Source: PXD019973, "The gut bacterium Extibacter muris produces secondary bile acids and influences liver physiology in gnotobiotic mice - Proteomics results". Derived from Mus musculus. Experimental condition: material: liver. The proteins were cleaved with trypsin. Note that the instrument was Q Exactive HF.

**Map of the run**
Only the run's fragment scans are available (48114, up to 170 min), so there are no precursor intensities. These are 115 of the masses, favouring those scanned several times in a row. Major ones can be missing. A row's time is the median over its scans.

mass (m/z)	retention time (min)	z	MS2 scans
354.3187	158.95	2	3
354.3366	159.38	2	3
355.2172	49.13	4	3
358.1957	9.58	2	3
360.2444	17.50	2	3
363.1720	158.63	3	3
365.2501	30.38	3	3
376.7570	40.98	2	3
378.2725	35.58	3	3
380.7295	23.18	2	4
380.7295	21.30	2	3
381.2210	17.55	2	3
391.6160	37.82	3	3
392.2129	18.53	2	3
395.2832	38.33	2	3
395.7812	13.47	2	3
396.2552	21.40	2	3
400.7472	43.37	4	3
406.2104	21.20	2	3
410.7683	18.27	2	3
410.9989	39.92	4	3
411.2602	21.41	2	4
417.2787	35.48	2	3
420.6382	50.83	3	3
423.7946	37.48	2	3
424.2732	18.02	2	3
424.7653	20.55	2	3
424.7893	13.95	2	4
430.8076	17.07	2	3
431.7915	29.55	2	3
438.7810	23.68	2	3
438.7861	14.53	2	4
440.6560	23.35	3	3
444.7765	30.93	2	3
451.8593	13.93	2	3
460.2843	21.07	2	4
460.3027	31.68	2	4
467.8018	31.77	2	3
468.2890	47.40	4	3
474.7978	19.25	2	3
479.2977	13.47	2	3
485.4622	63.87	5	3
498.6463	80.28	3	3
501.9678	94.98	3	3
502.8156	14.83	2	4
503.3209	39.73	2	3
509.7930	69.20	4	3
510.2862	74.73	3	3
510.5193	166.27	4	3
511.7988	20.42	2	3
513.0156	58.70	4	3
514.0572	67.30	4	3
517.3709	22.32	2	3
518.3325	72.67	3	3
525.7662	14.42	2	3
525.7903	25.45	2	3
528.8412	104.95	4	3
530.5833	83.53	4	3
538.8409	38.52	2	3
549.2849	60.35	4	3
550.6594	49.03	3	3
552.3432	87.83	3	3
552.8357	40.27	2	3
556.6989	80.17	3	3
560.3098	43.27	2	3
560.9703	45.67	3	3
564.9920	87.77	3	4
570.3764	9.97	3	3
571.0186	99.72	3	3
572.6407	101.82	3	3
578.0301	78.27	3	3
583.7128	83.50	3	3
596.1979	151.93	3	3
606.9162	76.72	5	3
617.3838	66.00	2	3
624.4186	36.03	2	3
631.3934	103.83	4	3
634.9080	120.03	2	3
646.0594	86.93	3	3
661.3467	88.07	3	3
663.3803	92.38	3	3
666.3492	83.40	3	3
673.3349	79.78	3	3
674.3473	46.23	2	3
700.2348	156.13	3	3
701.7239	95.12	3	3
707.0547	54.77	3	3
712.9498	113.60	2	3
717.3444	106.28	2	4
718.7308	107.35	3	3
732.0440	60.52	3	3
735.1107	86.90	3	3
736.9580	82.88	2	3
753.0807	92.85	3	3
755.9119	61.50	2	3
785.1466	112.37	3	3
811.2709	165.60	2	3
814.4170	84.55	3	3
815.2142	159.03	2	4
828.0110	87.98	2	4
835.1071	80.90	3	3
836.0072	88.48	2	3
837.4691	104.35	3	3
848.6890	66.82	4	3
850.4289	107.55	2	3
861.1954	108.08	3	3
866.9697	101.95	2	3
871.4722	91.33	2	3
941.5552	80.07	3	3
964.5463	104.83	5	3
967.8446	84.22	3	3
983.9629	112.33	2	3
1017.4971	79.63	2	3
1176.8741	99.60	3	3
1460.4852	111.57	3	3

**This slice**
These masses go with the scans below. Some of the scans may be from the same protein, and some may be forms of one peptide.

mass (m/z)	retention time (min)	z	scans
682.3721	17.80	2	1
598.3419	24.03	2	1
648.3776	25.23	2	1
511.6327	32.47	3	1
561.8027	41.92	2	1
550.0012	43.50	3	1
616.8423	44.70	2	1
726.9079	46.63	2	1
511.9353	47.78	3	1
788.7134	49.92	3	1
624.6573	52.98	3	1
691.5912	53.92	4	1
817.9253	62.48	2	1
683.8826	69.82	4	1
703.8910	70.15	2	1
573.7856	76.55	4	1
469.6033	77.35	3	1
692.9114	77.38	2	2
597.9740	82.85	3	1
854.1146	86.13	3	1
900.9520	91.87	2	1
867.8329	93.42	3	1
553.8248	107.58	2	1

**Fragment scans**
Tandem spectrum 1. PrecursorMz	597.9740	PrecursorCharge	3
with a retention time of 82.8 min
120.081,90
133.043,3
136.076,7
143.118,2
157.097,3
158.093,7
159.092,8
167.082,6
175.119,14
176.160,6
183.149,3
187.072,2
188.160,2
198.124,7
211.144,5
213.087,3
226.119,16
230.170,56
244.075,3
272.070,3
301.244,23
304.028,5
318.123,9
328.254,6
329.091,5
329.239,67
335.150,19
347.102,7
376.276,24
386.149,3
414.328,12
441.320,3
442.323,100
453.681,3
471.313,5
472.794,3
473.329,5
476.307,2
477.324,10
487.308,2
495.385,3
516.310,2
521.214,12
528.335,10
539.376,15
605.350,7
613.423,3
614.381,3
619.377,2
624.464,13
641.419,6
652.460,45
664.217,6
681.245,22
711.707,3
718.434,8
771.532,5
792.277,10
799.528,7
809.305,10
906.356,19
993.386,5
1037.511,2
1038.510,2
Sequence: (+229.16)-VIPLFSPQC(+57.02)GEC(+57.02)R [confident, 99%]
Interpreted peaks: [(175.119, "y1 +R"), (335.150, "y2 +C(+57.02)"), (521.214, "y4 +GE"), (681.245, "y5 +C(+57.02)"), (809.305, "y6 +Q"), (906.356, "y7 +P"), (453.681, "y7^2"), (993.386, "y8 +S"), (329.239, "b1 +(+229.16)-V"), (442.323, "b2 +I"), (539.376, "b3 +P"), (652.460, "b4 +L"), (799.528, "b5 +F"), (158.093, "y1-17"), (318.123, "y2-17"), (664.217, "y5-17"), (792.277, "y6-17"), (301.244, "a1"), (414.328, "a2"), (624.464, "a4"), (771.532, "a5"), (183.149, "int IP-28"), (187.072, "int GE"), (198.124, "int PQ-28"), (211.144, "int IP"), (226.119, "int PQ"), (329.091, "int C(+57.02)GE-18"), (347.102, "int C(+57.02)GE"), (386.149, "int PQC(+57.02)"), (120.081, "imm F"), (133.043, "imm C(cam)"), (230.170, "tag ion")]

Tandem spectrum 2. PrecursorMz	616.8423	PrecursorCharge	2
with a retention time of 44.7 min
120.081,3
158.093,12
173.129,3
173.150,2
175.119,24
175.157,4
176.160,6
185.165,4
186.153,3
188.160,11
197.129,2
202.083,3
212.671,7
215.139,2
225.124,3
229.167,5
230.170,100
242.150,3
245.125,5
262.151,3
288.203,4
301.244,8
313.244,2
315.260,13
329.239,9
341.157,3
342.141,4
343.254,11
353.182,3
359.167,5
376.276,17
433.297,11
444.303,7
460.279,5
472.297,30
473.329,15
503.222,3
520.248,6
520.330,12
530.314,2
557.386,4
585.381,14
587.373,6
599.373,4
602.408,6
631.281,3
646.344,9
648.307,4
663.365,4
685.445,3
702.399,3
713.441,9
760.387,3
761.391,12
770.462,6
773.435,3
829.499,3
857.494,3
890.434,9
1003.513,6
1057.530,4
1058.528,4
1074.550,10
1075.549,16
Sequence: (+229.16)-LELQGSNSR [confident, 99%]
Interpreted peaks: [(175.119, "y1 +R"), (262.151, "y2 +S"), (520.248, "y5 +GSN"), (648.307, "y6 +Q"), (761.391, "y7 +L"), (890.434, "y8 +E"), (343.254, "b1 +(+229.16)-L"), (472.297, "b2 +E"), (585.381, "b3 +L"), (713.441, "b4 +Q"), (770.462, "b5 +G"), (857.494, "b6 +S"), (158.093, "y1-17"), (245.125, "y2-17"), (359.167, "y3-17"), (503.222, "y5-17"), (631.281, "y6-17"), (315.260, "a1"), (444.303, "a2"), (557.386, "a3"), (685.445, "a4"), (829.499, "a6"), (230.170, "tag ion")]

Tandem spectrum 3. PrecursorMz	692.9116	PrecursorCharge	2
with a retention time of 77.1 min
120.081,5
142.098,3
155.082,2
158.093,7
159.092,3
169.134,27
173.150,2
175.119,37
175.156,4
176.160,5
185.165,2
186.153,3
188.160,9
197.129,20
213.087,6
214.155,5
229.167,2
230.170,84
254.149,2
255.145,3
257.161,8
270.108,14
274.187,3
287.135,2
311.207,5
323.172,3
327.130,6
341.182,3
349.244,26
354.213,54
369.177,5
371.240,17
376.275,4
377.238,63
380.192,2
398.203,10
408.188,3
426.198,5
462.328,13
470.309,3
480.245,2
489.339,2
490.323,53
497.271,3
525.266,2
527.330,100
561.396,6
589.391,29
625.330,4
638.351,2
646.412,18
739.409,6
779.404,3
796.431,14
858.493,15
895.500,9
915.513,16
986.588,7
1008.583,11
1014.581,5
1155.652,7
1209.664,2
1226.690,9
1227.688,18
Sequence: (+229.16)-FLVGPDGVPVR [confident, 99%]
Interpreted peaks: [(175.119, "y1 +R"), (274.187, "y2 +V"), (371.240, "y3 +P"), (470.309, "y4 +V"), (527.330, "y5 +G"), (739.409, "y7 +PD"), (796.431, "y8 +G"), (895.500, "y9 +V"), (1008.583, "y10 +L"), (377.238, "b1 +(+229.16)-F"), (490.323, "b2 +L"), (589.391, "b3 +V"), (646.412, "b4 +G"), (858.493, "b6 +PD"), (915.513, "b7 +G"), (1014.581, "b8 +V"), (158.093, "y1-17"), (257.161, "y2-17"), (354.213, "y3-17"), (625.330, "y6-17"), (779.404, "y8-17"), (349.244, "a1"), (462.328, "a2"), (561.396, "a3"), (986.588, "a8"), (155.082, "int GP"), (169.134, "int VP-28"), (197.129, "int VP"), (213.087, "int PD"), (254.149, "int VGP"), (270.108, "int GPD"), (327.130, "int GPDG"), (369.177, "int VGPD"), (120.081, "imm F"), (230.170, "tag ion")]

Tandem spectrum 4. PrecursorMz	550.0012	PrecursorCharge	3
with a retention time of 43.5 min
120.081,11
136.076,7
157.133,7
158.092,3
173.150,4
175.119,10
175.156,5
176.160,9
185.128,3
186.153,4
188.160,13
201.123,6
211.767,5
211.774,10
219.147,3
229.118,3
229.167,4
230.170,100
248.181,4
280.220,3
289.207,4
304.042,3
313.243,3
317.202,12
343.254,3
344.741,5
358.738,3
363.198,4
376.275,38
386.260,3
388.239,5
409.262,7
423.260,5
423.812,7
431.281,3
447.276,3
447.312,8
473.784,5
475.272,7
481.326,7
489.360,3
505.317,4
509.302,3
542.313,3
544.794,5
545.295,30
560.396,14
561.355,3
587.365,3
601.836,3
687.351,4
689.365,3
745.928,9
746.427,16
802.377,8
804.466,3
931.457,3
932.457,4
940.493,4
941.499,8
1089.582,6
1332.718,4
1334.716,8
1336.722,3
Sequence: (+229.16)-SASPDDIK(+229.16)K(+229.16) [confident, 98%]
Interpreted peaks: [(376.275, "y1 +K(+229.16)"), (423.812, "y3^2 +IK(+229.16)"), (481.326, "y4^2 +D"), (587.365, "y6^2 +PD"), (317.202, "b1 +(+229.16)-S"), (388.239, "b2 +A"), (475.272, "b3 +S"), (687.351, "b5 +PD"), (802.377, "b6 +D"), (289.207, "a1"), (447.276, "a3"), (230.170, "tag ion")]

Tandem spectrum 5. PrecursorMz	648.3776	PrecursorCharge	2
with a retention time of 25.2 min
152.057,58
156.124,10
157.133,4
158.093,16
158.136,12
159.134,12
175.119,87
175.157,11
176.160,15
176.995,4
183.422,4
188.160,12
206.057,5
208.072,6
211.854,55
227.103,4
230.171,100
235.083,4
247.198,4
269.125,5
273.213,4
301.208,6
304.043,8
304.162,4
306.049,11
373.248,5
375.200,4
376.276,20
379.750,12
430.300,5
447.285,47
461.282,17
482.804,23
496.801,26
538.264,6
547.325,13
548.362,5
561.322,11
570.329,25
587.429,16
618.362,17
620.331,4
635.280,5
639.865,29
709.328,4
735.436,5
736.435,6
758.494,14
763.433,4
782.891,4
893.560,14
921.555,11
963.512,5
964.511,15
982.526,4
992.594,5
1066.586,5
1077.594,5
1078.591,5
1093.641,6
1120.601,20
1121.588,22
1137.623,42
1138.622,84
Sequence: (+229.16)-K(+229.16)GNYAER [confident, 98%]
Interpreted peaks: [(175.119, "y1 +R"), (304.162, "y2 +E"), (375.200, "y3 +A"), (538.264, "y4 +Y"), (709.328, "y6 +GN"), (587.429, "b1 +(+229.16)-K(+229.16)"), (758.494, "b3 +GN"), (921.555, "b4 +Y"), (461.282, "b4^2"), (992.594, "b5 +A"), (496.801, "b5^2"), (561.322, "b6^2 +E"), (158.093, "y1-17"), (635.280, "y5-17"), (893.560, "a4"), (639.865, "p-17^2"), (230.171, "tag ion")]

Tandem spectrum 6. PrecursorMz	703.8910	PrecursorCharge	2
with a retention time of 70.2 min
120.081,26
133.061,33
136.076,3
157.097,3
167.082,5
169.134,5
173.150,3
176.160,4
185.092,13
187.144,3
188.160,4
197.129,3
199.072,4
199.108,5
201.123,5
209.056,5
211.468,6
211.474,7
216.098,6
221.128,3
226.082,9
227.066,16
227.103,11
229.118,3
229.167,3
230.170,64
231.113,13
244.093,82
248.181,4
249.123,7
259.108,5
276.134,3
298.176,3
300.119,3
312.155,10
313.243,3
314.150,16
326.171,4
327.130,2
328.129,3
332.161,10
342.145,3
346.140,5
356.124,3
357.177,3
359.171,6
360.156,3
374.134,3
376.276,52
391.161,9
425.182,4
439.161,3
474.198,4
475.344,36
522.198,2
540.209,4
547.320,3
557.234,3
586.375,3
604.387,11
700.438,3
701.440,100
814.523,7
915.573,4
Sequence: DQFTTLPEVK(+229.16) [confident, 99%]
Interpreted peaks: [(376.276, "y1 +K(+229.16)"), (475.344, "y2 +V"), (604.387, "y3 +E"), (701.440, "y4 +P"), (814.523, "y5 +L"), (915.573, "y6 +T"), (244.093, "b2 +DQ"), (391.161, "b3 +F"), (586.375, "y3-18"), (226.082, "b2-18"), (227.066, "b2-17"), (374.134, "b3-17"), (474.198, "b4-18"), (216.098, "a2"), (199.108, "int PE-28"), (201.123, "int EV-28"), (221.128, "int FT-28"), (227.103, "int PE"), (229.118, "int EV"), (231.113, "int FT-18"), (249.123, "int FT"), (276.134, "int QF"), (326.171, "int PEV"), (120.081, "imm F"), (230.170, "tag ion")]

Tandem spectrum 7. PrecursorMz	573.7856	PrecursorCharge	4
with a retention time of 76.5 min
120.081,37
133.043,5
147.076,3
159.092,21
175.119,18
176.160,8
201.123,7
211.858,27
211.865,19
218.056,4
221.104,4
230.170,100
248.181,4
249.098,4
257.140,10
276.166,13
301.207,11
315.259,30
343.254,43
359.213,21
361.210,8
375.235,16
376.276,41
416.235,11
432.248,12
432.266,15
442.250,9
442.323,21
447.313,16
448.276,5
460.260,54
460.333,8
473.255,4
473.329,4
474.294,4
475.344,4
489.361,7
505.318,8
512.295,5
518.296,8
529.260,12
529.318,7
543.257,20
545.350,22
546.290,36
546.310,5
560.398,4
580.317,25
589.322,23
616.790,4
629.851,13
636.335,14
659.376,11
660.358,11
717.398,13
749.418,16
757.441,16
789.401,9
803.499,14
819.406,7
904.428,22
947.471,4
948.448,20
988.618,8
Sequence: (+229.16)-AMNIC(+57.02)EHFLSSFNHVTR [confident, 99%]
Interpreted peaks: [(175.119, "y1 +R"), (276.166, "y2 +T"), (375.235, "y3 +V"), (512.295, "y4 +H"), (947.471, "y8"), (301.207, "b1 +(+229.16)-A"), (432.248, "b2 +M"), (546.290, "b3 +N"), (659.376, "b4 +I"), (819.406, "b5 +C(+57.02)"), (948.448, "b6 +E"), (543.257, "b7^2 +H"), (616.790, "b8^2 +F"), (529.260, "b3-17"), (518.296, "a3"), (120.081, "imm F"), (133.043, "imm C(cam)"), (230.170, "tag ion")]

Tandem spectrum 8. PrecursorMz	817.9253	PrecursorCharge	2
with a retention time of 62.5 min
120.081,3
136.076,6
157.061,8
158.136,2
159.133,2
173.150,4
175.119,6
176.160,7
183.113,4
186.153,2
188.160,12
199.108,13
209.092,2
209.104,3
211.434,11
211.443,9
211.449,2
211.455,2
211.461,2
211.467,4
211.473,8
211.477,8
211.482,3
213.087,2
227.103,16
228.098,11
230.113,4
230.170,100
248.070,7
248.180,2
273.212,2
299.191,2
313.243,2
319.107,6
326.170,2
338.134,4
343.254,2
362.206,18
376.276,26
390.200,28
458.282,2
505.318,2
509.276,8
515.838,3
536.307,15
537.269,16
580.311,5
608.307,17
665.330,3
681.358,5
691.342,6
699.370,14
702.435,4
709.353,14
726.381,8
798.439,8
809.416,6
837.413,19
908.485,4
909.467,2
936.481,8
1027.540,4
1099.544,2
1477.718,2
Sequence: (+229.16)-C(+57.02)FATQVYC(+57.02)K(+229.16) [confident, 99%]
Interpreted peaks: [(376.276, "y1 +K(+229.16)"), (536.307, "y2 +C(+57.02)"), (699.370, "y3 +Y"), (798.439, "y4 +V"), (1027.540, "y6 +TQ"), (390.200, "b1 +(+229.16)-C(+57.02)"), (537.269, "b2 +F"), (608.307, "b3 +A"), (709.353, "b4 +T"), (837.413, "b5 +Q"), (936.481, "b6 +V"), (1099.544, "b7 +Y"), (681.358, "y3-18"), (909.467, "y5-17"), (691.342, "b4-18"), (362.206, "a1"), (509.276, "a2"), (580.311, "a3"), (908.485, "a6"), (809.416, "p-17^2"), (230.113, "int TQ"), (120.081, "imm F"), (136.076, "imm Y"), (230.170, "tag ion")]

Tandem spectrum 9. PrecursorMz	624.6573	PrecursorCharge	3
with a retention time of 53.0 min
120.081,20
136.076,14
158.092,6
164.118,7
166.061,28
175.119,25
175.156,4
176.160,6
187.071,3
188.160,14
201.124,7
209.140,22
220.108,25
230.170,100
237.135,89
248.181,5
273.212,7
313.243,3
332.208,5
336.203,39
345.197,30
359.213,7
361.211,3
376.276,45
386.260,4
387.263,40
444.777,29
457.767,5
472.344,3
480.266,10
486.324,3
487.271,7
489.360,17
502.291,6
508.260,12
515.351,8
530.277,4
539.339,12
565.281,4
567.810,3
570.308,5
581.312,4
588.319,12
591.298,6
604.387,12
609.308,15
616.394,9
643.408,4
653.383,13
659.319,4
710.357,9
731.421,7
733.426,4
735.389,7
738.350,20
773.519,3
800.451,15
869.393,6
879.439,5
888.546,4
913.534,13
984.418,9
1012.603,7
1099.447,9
Sequence: (+229.16)-DYTEMN(+0.98)DLQK(+229.16)R [confident, 99%]
Interpreted peaks: [(175.119, "y1 +R"), (773.519, "y4 +LQK(+229.16)"), (387.263, "y4^2"), (888.546, "y5 +D"), (444.777, "y5^2"), (502.291, "y6^2 +N(+0.98)"), (567.810, "y7^2 +M"), (345.197, "b1 +(+229.16)-D"), (508.260, "b2 +Y"), (609.308, "b3 +T"), (738.350, "b4 +E"), (869.393, "b5 +M"), (984.418, "b6 +N(+0.98)"), (1099.447, "b7 +D"), (158.092, "y1-17"), (515.351, "y2-17"), (643.408, "y3-17"), (591.298, "b3-18"), (480.266, "a2"), (581.312, "a3"), (710.357, "a4"), (136.076, "imm Y"), (230.170, "tag ion")]

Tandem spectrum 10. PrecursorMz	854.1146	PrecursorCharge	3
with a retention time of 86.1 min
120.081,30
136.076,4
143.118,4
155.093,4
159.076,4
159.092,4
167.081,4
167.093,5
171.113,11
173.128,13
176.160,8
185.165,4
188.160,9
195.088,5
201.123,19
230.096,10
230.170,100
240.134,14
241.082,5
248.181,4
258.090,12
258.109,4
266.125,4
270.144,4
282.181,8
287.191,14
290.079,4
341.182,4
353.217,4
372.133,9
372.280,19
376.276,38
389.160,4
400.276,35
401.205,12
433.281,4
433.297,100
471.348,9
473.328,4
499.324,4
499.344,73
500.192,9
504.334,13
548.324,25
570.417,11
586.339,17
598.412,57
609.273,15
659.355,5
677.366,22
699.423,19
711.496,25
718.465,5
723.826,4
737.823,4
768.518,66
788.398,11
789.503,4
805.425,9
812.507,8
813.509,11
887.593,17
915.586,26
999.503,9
Sequence: (+229.16)-GLVVLGFPC(+57.02)NQFGHQEN(+0.98)GK(+229.16) [confident, 99%]
Interpreted peaks: [(376.276, "y1 +K(+229.16)"), (433.297, "y2 +G"), (548.324, "y3 +N(+0.98)"), (677.366, "y4 +E"), (805.425, "y5 +Q"), (999.503, "y7 +GH"), (287.191, "b1 +(+229.16)-G"), (400.276, "b2 +L"), (499.344, "b3 +V"), (598.412, "b4 +V"), (711.496, "b5 +L"), (768.518, "b6 +G"), (915.586, "b7 +F"), (659.355, "y4-18"), (788.398, "y5-17"), (372.280, "a2"), (471.348, "a3"), (570.417, "a4"), (887.593, "a7"), (143.118, "int LG-28"), (167.093, "int GH-28"), (171.113, "int LG"), (195.088, "int GH"), (230.096, "int PC(+57.02)-28"), (258.090, "int PC(+57.02)"), (258.109, "int QE"), (266.125, "int HQ"), (372.133, "int PC(+57.02)N"), (500.192, "int PC(+57.02)NQ"), (120.081, "imm F"), (230.170, "tag ion")]

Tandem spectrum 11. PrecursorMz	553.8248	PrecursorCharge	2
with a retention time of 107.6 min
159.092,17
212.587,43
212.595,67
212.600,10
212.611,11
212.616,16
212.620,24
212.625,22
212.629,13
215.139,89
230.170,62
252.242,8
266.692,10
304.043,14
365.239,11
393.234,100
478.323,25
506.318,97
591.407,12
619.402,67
Sequence: (+229.16)-YIIWSPV [probable, 90%]
Interpreted peaks: [(215.139, "y2 +PV"), (393.234, "b1 +(+229.16)-Y"), (506.318, "b2 +I"), (619.402, "b3 +I"), (365.239, "a1"), (478.323, "a2"), (591.407, "a3"), (159.092, "imm W"), (230.170, "tag ion")]

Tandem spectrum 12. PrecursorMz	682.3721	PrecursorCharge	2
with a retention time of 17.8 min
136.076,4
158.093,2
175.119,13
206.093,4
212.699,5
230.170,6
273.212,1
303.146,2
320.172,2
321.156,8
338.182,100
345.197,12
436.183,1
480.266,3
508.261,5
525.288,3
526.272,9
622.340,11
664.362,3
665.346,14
Sequence: (+229.16)-DQLEPTLYR [unlikely, 30%]
Interpreted peaks: [(175.119, "y1 +R"), (338.182, "y2 +Y"), (345.197, "b1 +(+229.16)-D"), (158.093, "y1-17"), (320.172, "y2-18"), (321.156, "y2-17"), (136.076, "imm Y"), (230.170, "tag ion")]

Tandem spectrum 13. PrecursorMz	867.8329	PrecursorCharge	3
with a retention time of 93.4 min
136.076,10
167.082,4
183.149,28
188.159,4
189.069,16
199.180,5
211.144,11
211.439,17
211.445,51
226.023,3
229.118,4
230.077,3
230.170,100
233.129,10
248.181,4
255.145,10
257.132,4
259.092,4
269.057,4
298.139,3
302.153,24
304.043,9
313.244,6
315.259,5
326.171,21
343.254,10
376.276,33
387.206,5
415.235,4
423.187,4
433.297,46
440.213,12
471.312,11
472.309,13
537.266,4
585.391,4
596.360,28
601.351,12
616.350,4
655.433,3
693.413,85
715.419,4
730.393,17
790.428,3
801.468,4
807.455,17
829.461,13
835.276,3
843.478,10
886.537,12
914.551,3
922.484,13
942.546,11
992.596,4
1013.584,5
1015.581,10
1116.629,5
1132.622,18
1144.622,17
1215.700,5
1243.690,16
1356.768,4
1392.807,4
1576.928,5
Sequence: MGLINK(+229.16)EEVLLPLDNPYGK(+229.16) [confident, 99%]
Interpreted peaks: [(376.276, "y1 +K(+229.16)"), (433.297, "y2 +G"), (596.360, "y3 +Y"), (693.413, "y4 +P"), (807.455, "y5 +N"), (922.484, "y6 +D"), (1132.622, "y8 +PL"), (189.069, "b2 +MG"), (302.153, "b3 +L"), (415.235, "b4 +I"), (886.537, "b6 +NK(+229.16)"), (1015.581, "b7 +E"), (1144.622, "b8 +E"), (1243.690, "b9 +V"), (1356.768, "b10 +L"), (790.428, "y5-17"), (1116.629, "a8"), (1215.700, "a9"), (183.149, "int LP-28"), (211.144, "int LP"), (229.118, "int EV"), (230.077, "int DN"), (259.092, "int EE"), (326.171, "int PLD"), (440.213, "int PLDN"), (472.309, "int NK(+229.16)"), (537.266, "int PLDNP"), (585.391, "int INK(+229.16)"), (601.351, "int NK(+229.16)E"), (616.350, "int K(+229.16)EE"), (715.419, "int K(+229.16)EEV"), (730.393, "int NK(+229.16)EE"), (136.076, "imm Y"), (230.170, "tag ion")]

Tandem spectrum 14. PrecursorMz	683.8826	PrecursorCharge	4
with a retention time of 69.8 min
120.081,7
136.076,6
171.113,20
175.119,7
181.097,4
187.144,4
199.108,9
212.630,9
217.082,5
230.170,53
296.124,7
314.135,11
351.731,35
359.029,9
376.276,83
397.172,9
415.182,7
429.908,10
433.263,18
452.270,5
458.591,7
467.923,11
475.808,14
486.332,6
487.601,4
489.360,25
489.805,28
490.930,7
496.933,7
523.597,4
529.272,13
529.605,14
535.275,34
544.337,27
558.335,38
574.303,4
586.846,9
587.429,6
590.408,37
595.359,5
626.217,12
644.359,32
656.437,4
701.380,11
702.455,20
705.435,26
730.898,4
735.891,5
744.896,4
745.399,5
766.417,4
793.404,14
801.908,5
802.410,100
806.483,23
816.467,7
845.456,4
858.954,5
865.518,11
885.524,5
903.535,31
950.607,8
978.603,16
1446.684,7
Sequence: (+229.16)-K(+229.16)DYLHGDNSDIIPTDTIK(+229.16) [confident, 99%]
Interpreted peaks: [(376.276, "y1 +K(+229.16)"), (489.360, "y2 +I"), (590.408, "y3 +T"), (705.435, "y4 +D"), (806.483, "y5 +T"), (903.535, "y6 +P"), (452.270, "y6^2"), (587.429, "b1 +(+229.16)-K(+229.16)"), (702.455, "b2 +D"), (351.731, "b2^2"), (865.518, "b3 +Y"), (433.263, "b3^2"), (978.603, "b4 +L"), (489.805, "b4^2"), (558.335, "b5^2 +H"), (586.846, "b6^2 +G"), (644.359, "b7^2 +D"), (429.908, "b7^3"), (701.380, "b8^2 +N"), (467.923, "b8^3"), (744.896, "b9^2 +S"), (496.933, "b9^3"), (802.410, "b10^2 +D"), (535.275, "b10^3"), (858.954, "b11^2 +I"), (885.524, "y6-18"), (735.891, "b9-18^2"), (793.404, "b10-18^2"), (950.607, "a4"), (171.113, "int PT-28"), (181.097, "int PT-18"), (199.108, "int PT"), (217.082, "int TD"), (296.124, "int PTD-18"), (314.135, "int PTD"), (415.182, "int PTDT"), (136.076, "imm Y"), (230.170, "tag ion"), (745.399, "b9^2 iso1")]

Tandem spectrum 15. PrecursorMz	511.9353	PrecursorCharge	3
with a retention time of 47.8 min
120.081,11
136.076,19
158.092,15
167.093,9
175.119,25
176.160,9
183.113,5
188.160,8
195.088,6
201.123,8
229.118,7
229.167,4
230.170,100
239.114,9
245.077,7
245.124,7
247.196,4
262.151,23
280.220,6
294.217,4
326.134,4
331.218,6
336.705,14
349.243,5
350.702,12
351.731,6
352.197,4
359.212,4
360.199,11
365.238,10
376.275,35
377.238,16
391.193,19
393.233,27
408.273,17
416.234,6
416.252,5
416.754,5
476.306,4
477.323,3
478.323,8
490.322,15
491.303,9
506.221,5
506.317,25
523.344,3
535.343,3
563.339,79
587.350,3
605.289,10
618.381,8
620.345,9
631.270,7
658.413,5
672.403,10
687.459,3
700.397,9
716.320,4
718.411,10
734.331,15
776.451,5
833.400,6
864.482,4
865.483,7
Sequence: not identified

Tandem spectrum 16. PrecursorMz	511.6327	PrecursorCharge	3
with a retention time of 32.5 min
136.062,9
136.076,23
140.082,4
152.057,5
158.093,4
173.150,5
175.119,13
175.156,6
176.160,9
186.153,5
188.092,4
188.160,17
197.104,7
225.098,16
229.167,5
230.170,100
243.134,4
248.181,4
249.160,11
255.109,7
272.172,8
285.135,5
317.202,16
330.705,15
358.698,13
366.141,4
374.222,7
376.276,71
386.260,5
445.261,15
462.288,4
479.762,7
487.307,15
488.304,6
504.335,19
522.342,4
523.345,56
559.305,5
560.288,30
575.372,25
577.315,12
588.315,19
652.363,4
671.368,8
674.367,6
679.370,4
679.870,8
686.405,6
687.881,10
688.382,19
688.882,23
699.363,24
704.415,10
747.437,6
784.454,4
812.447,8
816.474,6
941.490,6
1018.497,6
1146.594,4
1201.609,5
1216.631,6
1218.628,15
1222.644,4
Sequence: (+229.16)-SQDRLEAQK(+229.16) [confident, 99%]
Interpreted peaks: [(376.276, "y1 +K(+229.16)"), (504.335, "y2 +Q"), (575.372, "y3 +A"), (704.415, "y4 +E"), (487.307, "y6^2 +RL"), (317.202, "b1 +(+229.16)-S"), (445.261, "b2 +Q"), (560.288, "b3 +D"), (358.698, "b4^2 +R"), (479.762, "b6^2 +LE"), (686.405, "y4-18"), (699.363, "b4-17"), (812.447, "b5-17"), (941.490, "b6-17"), (230.170, "tag ion")]

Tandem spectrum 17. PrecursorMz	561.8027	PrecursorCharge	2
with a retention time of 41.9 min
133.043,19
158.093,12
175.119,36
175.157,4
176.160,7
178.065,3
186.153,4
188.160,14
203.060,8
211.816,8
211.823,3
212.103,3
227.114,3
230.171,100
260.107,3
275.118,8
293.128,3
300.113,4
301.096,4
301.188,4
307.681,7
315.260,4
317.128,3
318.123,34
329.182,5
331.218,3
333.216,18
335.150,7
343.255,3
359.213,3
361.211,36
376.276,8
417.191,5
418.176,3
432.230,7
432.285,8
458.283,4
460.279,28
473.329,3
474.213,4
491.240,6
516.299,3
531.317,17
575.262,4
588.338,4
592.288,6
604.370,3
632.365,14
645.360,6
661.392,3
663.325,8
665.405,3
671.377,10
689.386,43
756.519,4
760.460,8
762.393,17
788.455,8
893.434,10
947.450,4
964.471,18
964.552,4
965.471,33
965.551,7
Sequence: (+229.16)-MVATGVC(+57.02)R [confident, 99%]
Interpreted peaks: [(175.119, "y1 +R"), (335.150, "y2 +C(+57.02)"), (491.240, "y4 +GV"), (592.288, "y5 +T"), (663.325, "y6 +A"), (762.393, "y7 +V"), (361.211, "b1 +(+229.16)-M"), (460.279, "b2 +V"), (531.317, "b3 +A"), (632.365, "b4 +T"), (689.386, "b5 +G"), (788.455, "b6 +V"), (158.093, "y1-17"), (318.123, "y2-17"), (417.191, "y3-17"), (474.213, "y4-17"), (575.262, "y5-17"), (671.377, "b5-18"), (333.216, "a1"), (432.285, "a2"), (604.370, "a4"), (661.392, "a5"), (760.460, "a6"), (260.107, "int VC(+57.02)"), (317.128, "int GVC(+57.02)"), (329.182, "int VATG"), (418.176, "int TGVC(+57.02)"), (133.043, "imm C(cam)"), (230.171, "tag ion")]

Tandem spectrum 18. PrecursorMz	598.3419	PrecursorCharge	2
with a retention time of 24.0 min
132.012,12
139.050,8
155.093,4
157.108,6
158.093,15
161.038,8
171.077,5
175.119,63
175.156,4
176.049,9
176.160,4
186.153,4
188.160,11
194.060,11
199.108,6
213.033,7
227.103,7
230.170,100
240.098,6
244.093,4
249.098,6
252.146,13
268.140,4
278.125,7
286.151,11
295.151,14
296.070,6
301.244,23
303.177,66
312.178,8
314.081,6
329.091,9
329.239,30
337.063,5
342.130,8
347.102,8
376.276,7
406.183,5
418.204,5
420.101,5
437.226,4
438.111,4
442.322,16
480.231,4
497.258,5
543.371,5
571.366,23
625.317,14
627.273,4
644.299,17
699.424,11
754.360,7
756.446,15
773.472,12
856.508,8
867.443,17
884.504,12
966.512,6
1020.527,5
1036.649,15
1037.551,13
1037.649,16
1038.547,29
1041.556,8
Sequence: (+229.16)-VLEQGQHR [confident, 99%]
Interpreted peaks: [(175.119, "y1 +R"), (312.178, "y2 +H"), (497.258, "y4 +GQ"), (625.317, "y5 +Q"), (754.360, "y6 +E"), (867.443, "y7 +L"), (329.239, "b1 +(+229.16)-V"), (442.322, "b2 +L"), (571.366, "b3 +E"), (699.424, "b4 +Q"), (756.446, "b5 +G"), (884.504, "b6 +Q"), (157.108, "y1-18"), (158.093, "y1-17"), (295.151, "y2-17"), (480.231, "y4-17"), (301.244, "a1"), (543.371, "a3"), (856.508, "a6"), (230.170, "tag ion")]

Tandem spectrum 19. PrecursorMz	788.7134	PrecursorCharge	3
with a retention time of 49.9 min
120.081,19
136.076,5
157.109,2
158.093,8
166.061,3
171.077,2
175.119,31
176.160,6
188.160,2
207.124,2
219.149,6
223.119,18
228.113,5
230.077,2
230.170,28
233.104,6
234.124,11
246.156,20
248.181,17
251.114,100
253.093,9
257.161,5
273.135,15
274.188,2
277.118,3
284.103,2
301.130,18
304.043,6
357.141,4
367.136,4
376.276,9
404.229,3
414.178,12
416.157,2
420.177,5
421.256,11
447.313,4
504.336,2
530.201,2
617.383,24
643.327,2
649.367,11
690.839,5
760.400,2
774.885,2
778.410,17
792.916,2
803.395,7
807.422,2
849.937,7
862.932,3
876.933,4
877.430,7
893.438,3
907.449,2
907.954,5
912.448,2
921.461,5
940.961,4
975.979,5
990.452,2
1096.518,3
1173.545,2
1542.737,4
Sequence: (+42.01)-AHYHDNYGK(+229.16)NDEVEFVR [confident, 99%]
Interpreted peaks: [(175.119, "y1 +R"), (274.188, "y2 +V"), (421.256, "y3 +F"), (649.367, "y5 +VE"), (778.410, "y6 +E"), (893.438, "y7 +D"), (792.916, "y11^2"), (849.937, "y12^2 +N"), (907.449, "y13^2 +D"), (975.979, "y14^2 +H"), (251.114, "b2 +(+42.01)-AH"), (414.178, "b3 +Y"), (157.109, "y1-18"), (158.093, "y1-17"), (257.161, "y2-17"), (404.229, "y3-17"), (760.400, "y6-18"), (990.452, "y8-17"), (233.104, "b2-18"), (223.119, "a2"), (230.077, "int DN"), (253.093, "int HD"), (273.135, "int HY-28"), (277.118, "int EF"), (301.130, "int HY"), (367.136, "int HDN"), (416.157, "int YHD"), (530.201, "int YHDN"), (120.081, "imm F"), (136.076, "imm Y"), (230.170, "tag ion")]

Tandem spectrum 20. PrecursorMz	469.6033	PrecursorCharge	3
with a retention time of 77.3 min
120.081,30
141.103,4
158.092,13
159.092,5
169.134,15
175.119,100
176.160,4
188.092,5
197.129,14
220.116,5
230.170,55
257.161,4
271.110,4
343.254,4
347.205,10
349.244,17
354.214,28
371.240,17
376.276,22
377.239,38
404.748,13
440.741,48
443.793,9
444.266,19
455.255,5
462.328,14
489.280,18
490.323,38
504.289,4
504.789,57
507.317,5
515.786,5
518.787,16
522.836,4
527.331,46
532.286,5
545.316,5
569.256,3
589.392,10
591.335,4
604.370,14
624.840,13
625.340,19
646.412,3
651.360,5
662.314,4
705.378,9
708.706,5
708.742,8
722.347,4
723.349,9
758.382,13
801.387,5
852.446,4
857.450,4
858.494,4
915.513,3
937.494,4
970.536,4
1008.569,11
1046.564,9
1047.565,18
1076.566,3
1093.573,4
Compared with scan 3, the neutral mass is about 21.98 Da heavier. Shared peaks include that scan's b1, b2, b3, b4, y1, y3 and y5. Shifted by that mass: that scan's b7 to 937.494.
Sequence: (+229.16)-FLVGPDGVPVR with a sodium ion in place of a proton (+21.982 Da) (unlocalised) [probable, 90%]
Interpreted peaks: [(175.119, "y1 +R"), (371.240, "y3 +PV"), (527.331, "y5 +GV"), (515.786, "y10^2"), (377.239, "b1 +(+229.16)-F"), (490.323, "b2 +L"), (589.392, "b3 +V"), (646.412, "b4 +G"), (937.494, "b7 +PD(+21.98)G"), (158.092, "y1-17"), (257.161, "y2-17"), (354.214, "y3-17"), (801.387, "y8-17"), (349.244, "a1"), (462.328, "a2"), (169.134, "int VP-28"), (197.129, "int VP"), (120.081, "imm F"), (230.170, "tag ion")]

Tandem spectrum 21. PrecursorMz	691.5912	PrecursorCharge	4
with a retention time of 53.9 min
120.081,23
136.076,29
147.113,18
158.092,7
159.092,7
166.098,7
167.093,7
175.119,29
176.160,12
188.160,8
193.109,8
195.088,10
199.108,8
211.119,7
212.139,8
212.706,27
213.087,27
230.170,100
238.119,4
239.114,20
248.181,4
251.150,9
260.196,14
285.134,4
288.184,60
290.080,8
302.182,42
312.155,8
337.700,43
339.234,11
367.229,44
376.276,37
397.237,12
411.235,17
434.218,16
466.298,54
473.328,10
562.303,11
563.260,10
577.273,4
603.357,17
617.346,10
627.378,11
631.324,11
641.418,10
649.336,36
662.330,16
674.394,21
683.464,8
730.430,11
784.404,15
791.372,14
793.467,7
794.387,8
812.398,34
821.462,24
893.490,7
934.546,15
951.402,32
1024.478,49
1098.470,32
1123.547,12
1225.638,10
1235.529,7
Sequence: (+229.16)-HVHAFIHTPTGTHFC(+57.02)EVEQMR [confident, 99%]
Interpreted peaks: [(175.119, "y1 +R"), (434.218, "y3 +QM"), (563.260, "y4 +E"), (662.330, "y5 +V"), (791.372, "y6 +E"), (951.402, "y7 +C(+57.02)"), (1098.470, "y8 +F"), (1235.529, "y9 +H"), (367.229, "b1 +(+229.16)-H"), (466.298, "b2 +V"), (603.357, "b3 +H"), (302.182, "b3^2"), (674.394, "b4 +A"), (337.700, "b4^2"), (821.462, "b5 +F"), (411.235, "b5^2"), (934.546, "b6 +I"), (158.092, "y1-17"), (339.234, "a1"), (793.467, "a5"), (120.081, "imm F"), (230.170, "tag ion")]

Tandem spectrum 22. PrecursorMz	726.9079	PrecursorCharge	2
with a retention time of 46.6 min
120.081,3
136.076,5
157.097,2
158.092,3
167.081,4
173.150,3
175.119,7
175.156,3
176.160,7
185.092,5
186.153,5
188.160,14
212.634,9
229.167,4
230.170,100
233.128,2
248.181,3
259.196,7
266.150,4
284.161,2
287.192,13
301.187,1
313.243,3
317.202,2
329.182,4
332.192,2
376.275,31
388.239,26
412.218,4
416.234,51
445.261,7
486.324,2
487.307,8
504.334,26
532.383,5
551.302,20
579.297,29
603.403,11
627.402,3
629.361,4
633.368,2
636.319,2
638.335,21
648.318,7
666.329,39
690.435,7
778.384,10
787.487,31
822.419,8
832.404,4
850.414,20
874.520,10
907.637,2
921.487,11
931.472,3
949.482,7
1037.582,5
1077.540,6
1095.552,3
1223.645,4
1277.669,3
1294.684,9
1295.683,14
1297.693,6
Sequence: (+229.16)-GEYSPSVQK(+229.16) [confident, 99%]
Interpreted peaks: [(376.275, "y1 +K(+229.16)"), (504.334, "y2 +Q"), (603.403, "y3 +V"), (690.435, "y4 +S"), (787.487, "y5 +P"), (874.520, "y6 +S"), (1037.582, "y7 +Y"), (287.192, "b1 +(+229.16)-G"), (416.234, "b2 +E"), (579.297, "b3 +Y"), (666.329, "b4 +S"), (850.414, "b6 +PS"), (949.482, "b7 +V"), (1077.540, "b8 +Q"), (486.324, "y2-18"), (487.307, "y2-17"), (648.318, "b4-18"), (832.404, "b6-18"), (931.472, "b7-18"), (259.196, "a1"), (388.239, "a2"), (551.302, "a3"), (638.335, "a4"), (822.419, "a6"), (921.487, "a7"), (157.097, "int SP-28"), (167.081, "int SP-18"), (185.092, "int SP"), (266.150, "int PSV-18"), (284.161, "int PSV"), (412.218, "int PSVQ"), (136.076, "imm Y"), (230.170, "tag ion")]

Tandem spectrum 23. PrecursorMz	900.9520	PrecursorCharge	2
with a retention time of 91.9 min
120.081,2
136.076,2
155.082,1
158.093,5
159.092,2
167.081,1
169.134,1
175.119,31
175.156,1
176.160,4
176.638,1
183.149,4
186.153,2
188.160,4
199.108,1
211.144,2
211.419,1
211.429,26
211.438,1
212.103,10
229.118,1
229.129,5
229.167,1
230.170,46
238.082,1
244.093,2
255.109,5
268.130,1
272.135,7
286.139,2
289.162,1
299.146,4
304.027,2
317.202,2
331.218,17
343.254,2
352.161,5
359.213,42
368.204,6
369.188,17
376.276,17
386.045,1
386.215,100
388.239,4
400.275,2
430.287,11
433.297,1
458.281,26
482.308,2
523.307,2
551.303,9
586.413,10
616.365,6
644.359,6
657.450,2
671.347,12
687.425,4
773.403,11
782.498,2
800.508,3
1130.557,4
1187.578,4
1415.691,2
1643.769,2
Sequence: (+229.16)-EVWEELDGLDPNR [confident, 99%]
Interpreted peaks: [(175.119, "y1 +R"), (289.162, "y2 +N"), (386.215, "y3 +P"), (671.347, "y6 +GLD"), (359.213, "b1 +(+229.16)-E"), (458.281, "b2 +V"), (644.359, "b3 +W"), (773.403, "b4 +E"), (1130.557, "b7 +ELD"), (1187.578, "b8 +G"), (1415.691, "b10 +LD"), (158.093, "y1-17"), (272.135, "y2-17"), (368.204, "y3-18"), (369.188, "y3-17"), (331.218, "a1"), (430.287, "a2"), (616.365, "a3"), (212.103, "int PN"), (229.118, "int LD"), (286.139, "int LDG"), (159.092, "imm W"), (230.170, "tag ion")]

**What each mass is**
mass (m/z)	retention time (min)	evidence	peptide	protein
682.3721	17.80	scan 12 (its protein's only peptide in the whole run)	(+229.16)-DQLEPTLYR (only a guess)	Smco3, if the peptide is right (rests on one peptide)
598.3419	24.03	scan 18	(+229.16)-VLEQGQHR	Haao
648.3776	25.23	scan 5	(+229.16)-K(+229.16)GNYAER	Hist2h2aa1 (or a close relative)
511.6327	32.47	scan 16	(+229.16)-SQDRLEAQK(+229.16)	Nucb1
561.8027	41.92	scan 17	(+229.16)-MVATGVC(+57.02)R	Adh1
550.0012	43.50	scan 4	(+229.16)-SASPDDIK(+229.16)K(+229.16)	Dnajb2
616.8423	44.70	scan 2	(+229.16)-LELQGSNSR	Ncl
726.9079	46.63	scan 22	(+229.16)-GEYSPSVQK(+229.16)	Uox
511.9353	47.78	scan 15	unknown	-
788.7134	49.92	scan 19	(+42.01)-AHYHDNYGK(+229.16)NDEVEFVR	Uox
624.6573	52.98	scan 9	(+229.16)-DYTEMN(+0.98)DLQK(+229.16)R	Gpx1
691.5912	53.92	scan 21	(+229.16)-HVHAFIHTPTGTHFC(+57.02)EVEQMR	Uox
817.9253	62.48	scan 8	(+229.16)-C(+57.02)FATQVYC(+57.02)K(+229.16)	Uox
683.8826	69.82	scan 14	(+229.16)-K(+229.16)DYLHGDNSDIIPTDTIK(+229.16)	Uox
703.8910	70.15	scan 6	DQFTTLPEVK(+229.16)	Uox
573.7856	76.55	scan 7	(+229.16)-AMNIC(+57.02)EHFLSSFNHVTR	Uox
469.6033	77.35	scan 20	(+229.16)-FLVGPDGVPVR + a sodium ion in place of a proton (+21.982 Da) (site open)	Gpx1
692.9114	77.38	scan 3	(+229.16)-FLVGPDGVPVR	Gpx1
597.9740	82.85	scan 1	(+229.16)-VIPLFSPQC(+57.02)GEC(+57.02)R	Adh1
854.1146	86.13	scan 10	(+229.16)-GLVVLGFPC(+57.02)NQFGHQEN(+0.98)GK(+229.16)	Gpx1
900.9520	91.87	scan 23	(+229.16)-EVWEELDGLDPNR	Nucb1
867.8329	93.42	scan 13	MGLINK(+229.16)EEVLLPLDNPYGK(+229.16)	Uox
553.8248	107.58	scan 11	(+229.16)-YIIWSPV	Gpx1

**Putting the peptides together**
- Scans 1 and 17: 2 peptides of Alcohol dehydrogenase 1 (Adh1, P00329). These scans cover residues 41-48 and 90-102 of its 375 residues.
- Scans 3, 9, 10, 11 and 20: 4 peptides of Glutathione peroxidase 1 (Gpx1, P11352). These scans cover residues 53-63, 68-86, 147-153 and 165-175 of its 201 residues.
- Scans 6, 7, 8, 13, 14, 19, 21 and 22: 8 peptides of Uricase (Uox, P25688). These scans cover residues 2-18, 55-72, 91-107, 127-147, 176-185, 188-196, 228-236 and 272-290 of its 303 residues.
- Scans 16 and 23: 2 peptides of Nucleobindin-1 (Nucb1, Q02819). These scans cover residues 229-241 and 377-385 of its 459 residues.